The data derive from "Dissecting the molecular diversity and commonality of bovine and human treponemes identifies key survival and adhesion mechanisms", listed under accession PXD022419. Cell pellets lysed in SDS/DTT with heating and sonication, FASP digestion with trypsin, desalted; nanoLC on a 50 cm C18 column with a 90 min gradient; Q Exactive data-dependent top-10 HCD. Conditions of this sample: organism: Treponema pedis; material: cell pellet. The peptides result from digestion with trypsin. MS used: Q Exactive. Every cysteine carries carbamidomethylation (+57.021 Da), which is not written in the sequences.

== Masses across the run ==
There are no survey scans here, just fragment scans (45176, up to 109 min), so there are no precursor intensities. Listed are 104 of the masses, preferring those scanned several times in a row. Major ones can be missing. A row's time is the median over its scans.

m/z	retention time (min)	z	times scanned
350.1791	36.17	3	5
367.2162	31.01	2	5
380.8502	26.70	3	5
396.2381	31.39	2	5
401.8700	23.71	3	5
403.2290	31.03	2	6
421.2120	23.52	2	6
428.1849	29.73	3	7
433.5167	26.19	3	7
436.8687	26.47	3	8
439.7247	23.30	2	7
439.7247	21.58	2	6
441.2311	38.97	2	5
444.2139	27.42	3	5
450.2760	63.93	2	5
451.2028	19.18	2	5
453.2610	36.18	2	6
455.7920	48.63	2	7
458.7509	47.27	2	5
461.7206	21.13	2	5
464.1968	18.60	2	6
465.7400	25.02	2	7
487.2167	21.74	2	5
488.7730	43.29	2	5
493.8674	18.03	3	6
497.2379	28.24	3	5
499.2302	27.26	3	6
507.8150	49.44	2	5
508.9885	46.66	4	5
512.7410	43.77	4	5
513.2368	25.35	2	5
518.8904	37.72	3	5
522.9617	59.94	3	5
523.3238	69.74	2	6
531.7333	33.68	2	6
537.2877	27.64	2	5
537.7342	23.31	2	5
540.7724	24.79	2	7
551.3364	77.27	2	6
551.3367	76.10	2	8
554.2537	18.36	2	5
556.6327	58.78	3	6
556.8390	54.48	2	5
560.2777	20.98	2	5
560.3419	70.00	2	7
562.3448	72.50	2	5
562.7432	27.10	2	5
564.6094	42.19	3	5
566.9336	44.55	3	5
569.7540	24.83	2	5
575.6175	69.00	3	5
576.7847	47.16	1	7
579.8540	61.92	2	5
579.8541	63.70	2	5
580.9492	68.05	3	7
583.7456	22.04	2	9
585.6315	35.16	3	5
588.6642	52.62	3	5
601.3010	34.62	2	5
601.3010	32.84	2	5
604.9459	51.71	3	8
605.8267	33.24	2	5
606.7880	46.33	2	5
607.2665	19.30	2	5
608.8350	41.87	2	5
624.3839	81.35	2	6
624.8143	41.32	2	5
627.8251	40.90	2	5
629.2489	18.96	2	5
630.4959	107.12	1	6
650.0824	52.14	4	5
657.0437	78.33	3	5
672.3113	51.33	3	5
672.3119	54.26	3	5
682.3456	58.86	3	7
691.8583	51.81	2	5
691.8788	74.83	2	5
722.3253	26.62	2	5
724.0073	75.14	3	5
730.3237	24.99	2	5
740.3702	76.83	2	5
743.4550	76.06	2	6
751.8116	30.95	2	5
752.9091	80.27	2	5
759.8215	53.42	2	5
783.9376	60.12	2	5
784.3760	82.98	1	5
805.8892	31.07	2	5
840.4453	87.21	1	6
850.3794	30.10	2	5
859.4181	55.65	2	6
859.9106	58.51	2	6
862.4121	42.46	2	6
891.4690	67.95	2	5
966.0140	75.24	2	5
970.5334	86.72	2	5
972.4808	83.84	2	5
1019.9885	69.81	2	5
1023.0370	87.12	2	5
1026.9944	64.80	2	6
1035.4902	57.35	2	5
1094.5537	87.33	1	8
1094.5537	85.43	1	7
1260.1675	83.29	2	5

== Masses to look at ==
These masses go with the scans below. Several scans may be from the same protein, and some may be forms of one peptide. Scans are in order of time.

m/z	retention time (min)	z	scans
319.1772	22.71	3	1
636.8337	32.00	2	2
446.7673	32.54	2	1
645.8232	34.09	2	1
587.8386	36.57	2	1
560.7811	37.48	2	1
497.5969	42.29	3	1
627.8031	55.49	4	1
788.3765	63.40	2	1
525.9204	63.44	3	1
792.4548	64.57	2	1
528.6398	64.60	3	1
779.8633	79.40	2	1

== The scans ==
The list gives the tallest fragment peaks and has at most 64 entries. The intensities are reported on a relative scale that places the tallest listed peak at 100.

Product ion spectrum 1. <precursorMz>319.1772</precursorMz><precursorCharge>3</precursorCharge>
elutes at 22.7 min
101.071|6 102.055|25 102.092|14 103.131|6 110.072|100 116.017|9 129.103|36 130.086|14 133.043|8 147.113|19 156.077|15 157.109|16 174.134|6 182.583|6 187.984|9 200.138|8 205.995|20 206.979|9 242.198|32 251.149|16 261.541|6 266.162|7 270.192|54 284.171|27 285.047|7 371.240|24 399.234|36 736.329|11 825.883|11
Top candidate: RLECLHK
Probability: 95%
Protein: Histidine kinase/HSP90-like ATPase domain-containing protein (TPE_1496, S6A404, Treponema pedis)
Ion assignments:
m/z 102.055: E immonium
m/z 110.072: H immonium
m/z 129.103: y1-H2O
m/z 130.086: y1-NH3
m/z 133.043: C(cam) immonium
m/z 147.113: y1
m/z 242.198: a2
m/z 251.149: internal LH
m/z 266.162: y2-H2O
m/z 270.192: b2
m/z 284.171: y2
m/z 371.240: a3
m/z 399.234: b3

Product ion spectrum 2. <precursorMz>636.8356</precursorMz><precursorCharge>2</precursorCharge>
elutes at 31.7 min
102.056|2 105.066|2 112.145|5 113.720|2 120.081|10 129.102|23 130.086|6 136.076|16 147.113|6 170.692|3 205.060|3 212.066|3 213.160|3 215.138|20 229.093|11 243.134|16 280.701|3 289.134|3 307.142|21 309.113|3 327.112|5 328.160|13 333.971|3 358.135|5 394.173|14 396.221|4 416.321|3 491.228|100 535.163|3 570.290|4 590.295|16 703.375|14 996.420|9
Top candidate: IENNVIVPSCK
Probability: 99%
Protein: Type IV pilus assembly PilZ (TPE_1488, S6A009, Treponema pedis)
Ion assignments:
m/z 102.056: E immonium
m/z 129.102: y1-H2O
m/z 130.086: y1-NH3
m/z 147.113: y1
m/z 213.160: internal VI
m/z 215.138: a2
m/z 229.093: internal NN
m/z 243.134: b2
m/z 289.134: y2-H2O
m/z 307.142: y2
m/z 328.160: internal NNV
m/z 358.135: internal ENN
m/z 394.173: y3
m/z 491.228: y4
m/z 570.290: b5
m/z 590.295: y5
m/z 703.375: y6

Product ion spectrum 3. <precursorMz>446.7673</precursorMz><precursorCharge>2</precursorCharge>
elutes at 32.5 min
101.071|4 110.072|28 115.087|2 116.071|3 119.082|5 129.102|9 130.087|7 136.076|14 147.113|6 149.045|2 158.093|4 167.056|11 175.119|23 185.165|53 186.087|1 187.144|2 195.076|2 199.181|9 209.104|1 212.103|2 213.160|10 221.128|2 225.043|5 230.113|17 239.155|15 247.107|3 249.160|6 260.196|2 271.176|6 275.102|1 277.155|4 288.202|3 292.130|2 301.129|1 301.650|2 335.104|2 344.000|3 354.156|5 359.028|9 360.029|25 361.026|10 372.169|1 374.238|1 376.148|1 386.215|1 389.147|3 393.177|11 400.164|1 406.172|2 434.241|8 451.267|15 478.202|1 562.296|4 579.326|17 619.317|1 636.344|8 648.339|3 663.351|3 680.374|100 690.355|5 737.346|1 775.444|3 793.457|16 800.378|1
Top candidate: VITQYIR
Probability: 99%
Protein: Type IV pilus assembly PilZ (TPE_1488, S6A009, Treponema pedis)
Ion assignments:
m/z 101.071: Q immonium
m/z 136.076: Y immonium
m/z 158.093: y1-NH3
m/z 175.119: y1
m/z 185.165: a2
m/z 212.103: internal TQ-H2O
m/z 213.160: b2
m/z 230.113: internal TQ
m/z 249.160: internal YI-CO
m/z 271.176: y2-NH3
m/z 277.155: internal YI
m/z 288.202: y2
m/z 292.130: internal QY
m/z 393.177: internal TQY
m/z 434.241: y3-NH3
m/z 451.267: y3
m/z 562.296: y4-NH3
m/z 579.326: y4
m/z 663.351: y5-NH3
m/z 680.374: y5
m/z 775.444: y6-H2O
m/z 793.457: y6

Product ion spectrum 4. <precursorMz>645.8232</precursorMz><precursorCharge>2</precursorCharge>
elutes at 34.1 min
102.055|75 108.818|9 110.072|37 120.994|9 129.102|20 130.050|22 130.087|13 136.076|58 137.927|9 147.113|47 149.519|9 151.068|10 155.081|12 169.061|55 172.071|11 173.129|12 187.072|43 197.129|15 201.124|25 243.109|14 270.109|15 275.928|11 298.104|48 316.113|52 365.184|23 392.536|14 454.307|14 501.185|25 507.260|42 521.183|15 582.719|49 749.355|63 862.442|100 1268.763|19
Top candidate: EGEILNQCSLK
Probability: 99%
Protein: Type IV pilus assembly PilZ (TPE_1488, S6A009, Treponema pedis)
Ion assignments:
m/z 102.055: a1
m/z 129.102: y1-H2O
m/z 130.087: y1-NH3
m/z 147.113: y1
m/z 169.061: b2-H2O
m/z 173.129: internal SL-CO
m/z 187.072: b2
m/z 201.124: internal SL
m/z 243.109: internal NQ
m/z 298.104: b3-H2O
m/z 316.113: b3
m/z 507.260: y4
m/z 749.355: y6
m/z 862.442: y7

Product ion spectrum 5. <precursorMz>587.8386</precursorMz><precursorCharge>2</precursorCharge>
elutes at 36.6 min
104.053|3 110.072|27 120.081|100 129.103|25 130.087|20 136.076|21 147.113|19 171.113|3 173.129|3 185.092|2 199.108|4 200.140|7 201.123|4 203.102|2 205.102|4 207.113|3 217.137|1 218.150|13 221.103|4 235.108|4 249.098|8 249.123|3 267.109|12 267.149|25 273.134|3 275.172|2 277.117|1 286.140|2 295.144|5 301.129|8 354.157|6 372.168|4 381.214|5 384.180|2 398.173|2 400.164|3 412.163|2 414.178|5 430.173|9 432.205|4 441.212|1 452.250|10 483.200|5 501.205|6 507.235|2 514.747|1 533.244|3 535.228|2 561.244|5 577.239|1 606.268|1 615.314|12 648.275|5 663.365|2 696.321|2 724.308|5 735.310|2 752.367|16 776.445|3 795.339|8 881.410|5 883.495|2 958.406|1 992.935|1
Top candidate: TPSIITSTVAGK
Probability: 90%
Protein: TVP38/TMEM64 family membrane protein (TPE_2327, S6A4U8, Treponema pedis)
Ion assignments:
m/z 129.103: y1-H2O
m/z 130.087: y1-NH3
m/z 147.113: y1
m/z 171.113: a2
m/z 199.108: b2
m/z 275.172: y3
m/z 286.140: b3
m/z 381.214: b4-H2O
m/z 663.365: y7
m/z 776.445: y8
Another precursor seems to contribute: FFEHYAYAK (2+, m/z 588.28): y2 218.150, b2 295.144, y4 452.250, b4 561.244, y5 615.314, b5 724.308, b7 958.406

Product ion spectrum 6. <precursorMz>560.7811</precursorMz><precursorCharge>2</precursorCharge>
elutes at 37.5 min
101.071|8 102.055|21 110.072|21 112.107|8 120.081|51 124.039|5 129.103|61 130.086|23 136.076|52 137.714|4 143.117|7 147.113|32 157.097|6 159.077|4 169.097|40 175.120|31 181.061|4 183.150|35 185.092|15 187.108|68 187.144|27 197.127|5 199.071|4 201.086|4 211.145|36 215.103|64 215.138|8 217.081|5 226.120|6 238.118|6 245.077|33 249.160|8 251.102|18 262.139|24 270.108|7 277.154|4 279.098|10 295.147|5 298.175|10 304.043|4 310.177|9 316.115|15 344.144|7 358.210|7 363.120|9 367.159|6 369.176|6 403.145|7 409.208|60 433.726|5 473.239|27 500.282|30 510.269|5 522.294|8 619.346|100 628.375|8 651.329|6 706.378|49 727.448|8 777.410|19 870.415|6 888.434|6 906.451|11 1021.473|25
Top candidate: VDEASPLFDK
Probability: 99%
Protein: Histidine kinase/HSP90-like ATPase domain-containing protein (TPE_1496, S6A404, Treponema pedis)
Ion assignments:
m/z 102.055: E immonium
m/z 120.081: F immonium
m/z 129.103: y1-H2O
m/z 130.086: y1-NH3
m/z 147.113: y1
m/z 157.097: internal SP-CO
m/z 159.077: internal AS
m/z 183.150: internal PL-CO
m/z 185.092: internal SP
m/z 187.108: a2
m/z 201.086: internal EA
m/z 211.145: internal PL
m/z 215.103: b2
m/z 217.081: internal DE-CO
m/z 245.077: internal DE
m/z 262.139: y2
m/z 298.175: internal SPL
m/z 310.177: y5^2
m/z 316.115: internal DEA
m/z 344.144: b3
m/z 358.210: internal PLF
m/z 403.145: internal DEAS
m/z 409.208: y3
m/z 473.239: internal PLFD
m/z 522.294: y4
m/z 619.346: y5
m/z 706.378: y6
m/z 777.410: y7
m/z 888.434: y8-H2O
m/z 906.451: y8
m/z 1021.473: y9

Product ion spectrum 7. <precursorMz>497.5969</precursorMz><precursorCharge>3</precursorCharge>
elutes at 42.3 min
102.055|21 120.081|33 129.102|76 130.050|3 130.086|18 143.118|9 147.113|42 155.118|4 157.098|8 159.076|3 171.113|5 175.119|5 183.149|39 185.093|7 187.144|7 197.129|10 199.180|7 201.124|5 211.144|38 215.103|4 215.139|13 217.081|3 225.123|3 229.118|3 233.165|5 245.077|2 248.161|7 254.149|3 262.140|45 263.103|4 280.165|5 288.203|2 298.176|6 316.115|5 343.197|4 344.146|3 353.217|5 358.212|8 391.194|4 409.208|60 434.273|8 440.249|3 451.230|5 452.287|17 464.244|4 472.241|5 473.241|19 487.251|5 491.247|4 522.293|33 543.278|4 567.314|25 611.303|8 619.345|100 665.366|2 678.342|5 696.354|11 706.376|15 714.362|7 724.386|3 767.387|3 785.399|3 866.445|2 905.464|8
Against scan 6, the neutral mass is about 370.22 Da heavier. Recurring here: scan 6's y1, y2, y3, y4, y5 and y6. Shifted by that mass: that scan's b3 to 714.362 (b6 here).
Top candidate: ELKVDEASPLFDK
Probability: 99%
Protein: Histidine kinase/HSP90-like ATPase domain-containing protein (TPE_1496, S6A404, Treponema pedis)
Ion assignments:
m/z 102.055: a1
m/z 120.081: F immonium
m/z 129.102: y1-H2O
m/z 130.086: y1-NH3
m/z 147.113: y1
m/z 157.098: internal SP-CO
m/z 159.076: internal AS
m/z 183.149: internal PL-CO
m/z 185.093: internal SP
m/z 211.144: internal PL
m/z 215.103: internal VD
m/z 215.139: a2
m/z 217.081: internal DE-CO
m/z 225.123: b2-H2O
m/z 245.077: internal DE
m/z 262.140: y2
m/z 263.103: internal FD
m/z 280.165: internal SPL-H2O
m/z 298.176: internal SPL
m/z 316.115: internal DEA
m/z 343.197: internal KVD
m/z 344.146: internal VDE
m/z 353.217: b3-H2O
m/z 358.212: internal PLF
m/z 391.194: y3-H2O
m/z 409.208: y3
m/z 452.287: b4-H2O
m/z 472.241: internal KVDE
m/z 473.241: internal PLFD
m/z 522.293: y4
m/z 567.314: b5-H2O
m/z 619.345: y5
m/z 696.354: b6-H2O
m/z 706.376: y6
m/z 714.362: b6
m/z 767.387: b7-H2O
m/z 785.399: b7

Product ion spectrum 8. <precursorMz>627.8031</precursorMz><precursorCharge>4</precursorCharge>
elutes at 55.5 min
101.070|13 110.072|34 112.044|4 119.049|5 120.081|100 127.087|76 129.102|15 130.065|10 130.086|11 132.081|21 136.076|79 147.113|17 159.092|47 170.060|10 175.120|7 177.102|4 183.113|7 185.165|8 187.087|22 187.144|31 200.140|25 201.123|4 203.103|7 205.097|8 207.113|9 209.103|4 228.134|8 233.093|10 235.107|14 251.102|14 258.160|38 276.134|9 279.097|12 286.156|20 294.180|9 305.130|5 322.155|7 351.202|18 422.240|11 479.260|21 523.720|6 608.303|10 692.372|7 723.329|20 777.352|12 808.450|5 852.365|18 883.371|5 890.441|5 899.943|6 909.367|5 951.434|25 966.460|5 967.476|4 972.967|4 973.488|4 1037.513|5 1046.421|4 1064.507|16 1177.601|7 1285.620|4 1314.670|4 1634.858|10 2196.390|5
Top candidate: VWYDFSSTHAHLIVEDEGAGFK
Probability: 99%
Protein: Histidine kinase/HSP90-like ATPase domain-containing protein (TPE_1496, S6A404, Treponema pedis)
Ion assignments:
m/z 110.072: H immonium
m/z 120.081: F immonium
m/z 129.102: y1-H2O
m/z 130.086: y1-NH3
m/z 136.076: Y immonium
m/z 147.113: y1
m/z 159.092: W immonium
m/z 177.102: internal GF-CO
m/z 205.097: internal GF
m/z 207.113: internal FS-CO
m/z 209.103: internal HA
m/z 235.107: internal FS
m/z 251.102: internal YD-CO
m/z 258.160: a2
m/z 276.134: internal AGF
m/z 279.097: internal YD
m/z 286.156: b2
m/z 294.180: y2
m/z 351.202: y3
m/z 422.240: y4
m/z 479.260: y5
m/z 608.303: y6
m/z 723.329: y7
m/z 852.365: y8
m/z 890.441: y17-H2O^2
m/z 951.434: y9
m/z 972.967: y18^2
m/z 1064.507: y10
m/z 1177.601: y11
m/z 1314.670: y12

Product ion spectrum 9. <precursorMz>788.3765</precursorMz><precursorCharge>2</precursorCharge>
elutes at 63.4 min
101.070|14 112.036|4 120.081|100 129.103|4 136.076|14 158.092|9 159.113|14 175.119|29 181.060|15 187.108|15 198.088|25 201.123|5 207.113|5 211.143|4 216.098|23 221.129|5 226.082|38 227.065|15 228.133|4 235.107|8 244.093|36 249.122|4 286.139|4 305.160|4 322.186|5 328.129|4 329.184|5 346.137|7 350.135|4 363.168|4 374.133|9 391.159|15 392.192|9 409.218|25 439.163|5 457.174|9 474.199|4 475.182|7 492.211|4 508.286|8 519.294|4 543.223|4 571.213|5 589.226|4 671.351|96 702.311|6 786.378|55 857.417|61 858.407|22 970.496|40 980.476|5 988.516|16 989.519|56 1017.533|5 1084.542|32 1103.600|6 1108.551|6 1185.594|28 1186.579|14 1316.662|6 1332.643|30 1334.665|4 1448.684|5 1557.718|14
Top candidate: QDFTNLADYVSFR
Probability: 99%
Protein: Histidine kinase/HSP90-like ATPase domain-containing protein (TPE_1496, S6A404, Treponema pedis)
Ion assignments:
m/z 101.070: a1
m/z 120.081: F immonium
m/z 136.076: Y immonium
m/z 158.092: y1-NH3
m/z 159.113: internal VS-CO
m/z 175.119: y1
m/z 187.108: internal VS
m/z 207.113: internal SF-CO
m/z 216.098: a2
m/z 221.129: internal FT-CO
m/z 226.082: b2-H2O
m/z 227.065: b2-NH3
m/z 228.133: internal NL
m/z 235.107: internal SF
m/z 244.093: b2
m/z 249.122: internal FT
m/z 305.160: y2-NH3
m/z 322.186: y2
m/z 329.184: internal TNL
m/z 350.135: internal ADY
m/z 363.168: a3
m/z 374.133: b3-NH3
m/z 391.159: b3
m/z 392.192: y3-NH3
m/z 409.218: y3
m/z 474.199: b4-H2O
m/z 475.182: b4-NH3
m/z 492.211: b4
m/z 508.286: y4
m/z 589.226: b5-NH3
m/z 671.351: y5
m/z 702.311: b6-NH3
m/z 786.378: y6
m/z 857.417: y7
m/z 970.496: y8
m/z 1084.542: y9
m/z 1185.594: y10
m/z 1332.643: y11

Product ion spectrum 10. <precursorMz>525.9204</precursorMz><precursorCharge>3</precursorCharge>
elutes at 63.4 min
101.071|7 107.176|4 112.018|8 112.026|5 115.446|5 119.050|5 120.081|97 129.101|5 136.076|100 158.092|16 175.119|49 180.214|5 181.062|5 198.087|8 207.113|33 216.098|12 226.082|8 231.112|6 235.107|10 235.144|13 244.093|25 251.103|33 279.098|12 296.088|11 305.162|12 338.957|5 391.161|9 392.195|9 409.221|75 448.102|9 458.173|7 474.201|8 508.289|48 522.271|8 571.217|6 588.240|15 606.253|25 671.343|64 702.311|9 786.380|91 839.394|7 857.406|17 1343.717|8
The same neutral mass as scan 9, in a different charge state and at about the same time. Shared peaks include scan 9's b2, b3, y1, y3, y4, y6 and y7.
Top candidate: QDFTNLADYVSFR
Probability: 99%
Protein: Histidine kinase/HSP90-like ATPase domain-containing protein (TPE_1496, S6A404, Treponema pedis)
Ion assignments:
m/z 101.071: a1
m/z 120.081: F immonium
m/z 136.076: Y immonium
m/z 158.092: y1-NH3
m/z 175.119: y1
m/z 207.113: internal SF-CO
m/z 216.098: a2
m/z 226.082: b2-H2O
m/z 235.107: internal SF
m/z 244.093: b2
m/z 251.103: internal DY-CO
m/z 279.098: internal DY
m/z 305.162: y2-NH3
m/z 391.161: b3
m/z 392.195: y3-NH3
m/z 409.221: y3
m/z 474.201: b4-H2O
m/z 508.289: y4
m/z 588.240: b5-H2O
m/z 606.253: b5
m/z 702.311: b6-NH3
m/z 786.380: y6
m/z 857.406: y7

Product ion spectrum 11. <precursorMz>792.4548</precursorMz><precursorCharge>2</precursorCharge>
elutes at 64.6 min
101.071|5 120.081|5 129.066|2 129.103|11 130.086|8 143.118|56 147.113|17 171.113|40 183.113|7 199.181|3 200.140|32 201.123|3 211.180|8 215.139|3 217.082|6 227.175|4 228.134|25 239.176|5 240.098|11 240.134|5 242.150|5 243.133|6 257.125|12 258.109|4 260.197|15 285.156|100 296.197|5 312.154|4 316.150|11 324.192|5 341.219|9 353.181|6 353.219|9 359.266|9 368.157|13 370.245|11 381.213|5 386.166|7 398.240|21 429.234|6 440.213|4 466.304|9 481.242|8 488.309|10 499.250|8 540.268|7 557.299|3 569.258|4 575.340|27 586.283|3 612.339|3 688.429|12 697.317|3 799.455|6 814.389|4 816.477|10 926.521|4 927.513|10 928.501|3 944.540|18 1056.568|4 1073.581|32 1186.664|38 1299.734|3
Top candidate: GINLLEQQISEVIK
Probability: 99%
Protein: Histidine kinase/HSP90-like ATPase domain-containing protein (TPE_1496, S6A404, Treponema pedis)
Ion assignments:
m/z 101.071: Q immonium
m/z 129.103: y1-H2O
m/z 130.086: y1-NH3
m/z 143.118: a2
m/z 147.113: y1
m/z 171.113: b2
m/z 183.113: internal IS-H2O
m/z 199.181: internal LL-CO
m/z 200.140: internal IN-CO
m/z 201.123: internal IS
m/z 215.139: internal LE-CO
m/z 217.082: internal SE
m/z 227.175: internal LL
m/z 228.134: internal IN
m/z 240.098: internal EQ-H2O
m/z 242.150: internal QI
m/z 243.133: internal LE
m/z 257.125: internal QQ
m/z 258.109: internal EQ
m/z 260.197: y2
m/z 285.156: b3
m/z 316.150: internal SEV
m/z 341.219: internal INL
m/z 359.266: y3
m/z 368.157: internal EQQ-H2O
m/z 370.245: a4
m/z 381.213: b4-NH3
m/z 386.166: internal EQQ
m/z 398.240: b4
m/z 429.234: internal ISEV
m/z 488.309: y4
m/z 499.250: internal LEQQ
m/z 575.340: y5
m/z 688.429: y6
m/z 799.455: y7-NH3
m/z 816.477: y7
m/z 926.521: y8-H2O
m/z 927.513: y8-NH3
m/z 944.540: y8
m/z 1056.568: y9-NH3
m/z 1073.581: y9
m/z 1186.664: y10

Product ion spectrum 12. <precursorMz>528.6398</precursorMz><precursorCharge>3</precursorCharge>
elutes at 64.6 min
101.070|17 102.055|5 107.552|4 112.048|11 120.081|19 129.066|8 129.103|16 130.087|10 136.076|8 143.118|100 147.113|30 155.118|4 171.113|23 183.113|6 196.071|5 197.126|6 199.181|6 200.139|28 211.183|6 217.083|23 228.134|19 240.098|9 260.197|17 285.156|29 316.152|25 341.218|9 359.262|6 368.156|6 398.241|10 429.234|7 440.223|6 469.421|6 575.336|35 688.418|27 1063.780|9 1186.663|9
Same neutral mass as scan 11, at another charge and at about the same time. Shared peaks include that scan's b3, b4, y1, y2, y3, y5, y6 and y10.
Top candidate: GINLLEQQISEVIK
Probability: 99%
Protein: Histidine kinase/HSP90-like ATPase domain-containing protein (TPE_1496, S6A404, Treponema pedis)
Ion assignments:
m/z 101.070: Q immonium
m/z 102.055: E immonium
m/z 129.103: y1-H2O
m/z 130.087: y1-NH3
m/z 143.118: a2
m/z 147.113: y1
m/z 171.113: b2
m/z 200.139: internal IN-CO
m/z 217.083: internal SE
m/z 228.134: internal IN
m/z 260.197: y2
m/z 285.156: b3
m/z 316.152: internal SEV
m/z 341.218: internal INL
m/z 359.262: y3
m/z 398.241: b4
m/z 429.234: internal ISEV
m/z 575.336: y5
m/z 688.418: y6
m/z 1186.663: y10

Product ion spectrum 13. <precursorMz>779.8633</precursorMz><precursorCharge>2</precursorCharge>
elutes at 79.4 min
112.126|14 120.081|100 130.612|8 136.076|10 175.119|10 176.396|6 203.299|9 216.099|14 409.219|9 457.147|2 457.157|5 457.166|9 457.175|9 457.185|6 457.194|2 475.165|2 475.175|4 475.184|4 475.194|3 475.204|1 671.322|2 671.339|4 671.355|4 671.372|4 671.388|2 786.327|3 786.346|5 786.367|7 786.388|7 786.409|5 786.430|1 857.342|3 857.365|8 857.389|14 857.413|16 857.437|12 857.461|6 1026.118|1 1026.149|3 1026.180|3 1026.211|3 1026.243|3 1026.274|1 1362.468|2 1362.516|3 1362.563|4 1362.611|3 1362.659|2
Against scan 9, this peptide measures about 17.03 Da lighter. Shared peaks include that scan's y1, y3, y5, y6 and y7. Shifted by that mass: scan 9's b4 to 475.184.
Top candidate: (-17.03)-QDFTNLADYVSFR
Probability: 99%
Protein: Histidine kinase/HSP90-like ATPase domain-containing protein (TPE_1496, S6A404, Treponema pedis)
Ion assignments:
m/z 120.081: F immonium
m/z 136.076: Y immonium
m/z 175.119: y1
m/z 216.099: internal TN
m/z 409.219: y3
m/z 457.175: b4-H2O
m/z 475.184: b4
m/z 671.355: y5
m/z 786.388: y6
m/z 857.413: y7

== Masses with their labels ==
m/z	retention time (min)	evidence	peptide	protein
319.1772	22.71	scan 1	RLECLHK	Histidine kinase/HSP90-like ATPase domain-containing protein (S6A404)
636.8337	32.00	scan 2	IENNVIVPSCK	Type IV pilus assembly PilZ (S6A009)
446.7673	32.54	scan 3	VITQYIR	Type IV pilus assembly PilZ (S6A009)
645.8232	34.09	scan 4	EGEILNQCSLK	Type IV pilus assembly PilZ (S6A009)
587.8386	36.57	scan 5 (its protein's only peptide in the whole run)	TPSIITSTVAGK	TVP38/TMEM64 family membrane protein (S6A4U8) (rests on one peptide)
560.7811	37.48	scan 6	VDEASPLFDK	Histidine kinase/HSP90-like ATPase domain-containing protein (S6A404)
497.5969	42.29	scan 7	ELKVDEASPLFDK	Histidine kinase/HSP90-like ATPase domain-containing protein (S6A404)
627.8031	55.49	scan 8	VWYDFSSTHAHLIVEDEGAGFK	Histidine kinase/HSP90-like ATPase domain-containing protein (S6A404)
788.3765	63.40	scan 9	QDFTNLADYVSFR	Histidine kinase/HSP90-like ATPase domain-containing protein (S6A404)
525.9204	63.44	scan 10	QDFTNLADYVSFR	Histidine kinase/HSP90-like ATPase domain-containing protein (S6A404)
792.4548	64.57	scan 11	GINLLEQQISEVIK	Histidine kinase/HSP90-like ATPase domain-containing protein (S6A404)
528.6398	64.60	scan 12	GINLLEQQISEVIK	Histidine kinase/HSP90-like ATPase domain-containing protein (S6A404)
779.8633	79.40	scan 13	(-17.03)-QDFTNLADYVSFR	Histidine kinase/HSP90-like ATPase domain-containing protein (S6A404)

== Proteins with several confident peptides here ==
- Scans 1, 6, 7, 8, 9, 10, 11, 12 and 13: 6 peptides of Histidine kinase/HSP90-like ATPase domain-containing protein (TPE_1496, S6A404, Treponema pedis). These scans cover residues 6-18, 50-63, 80-101 and 113-132 of its 180 residues.
- Scans 2, 3 and 4: 3 peptides of Type IV pilus assembly PilZ (TPE_1488, S6A009, Treponema pedis). These scans cover residues 58-64 and 177-198 of its 228 residues.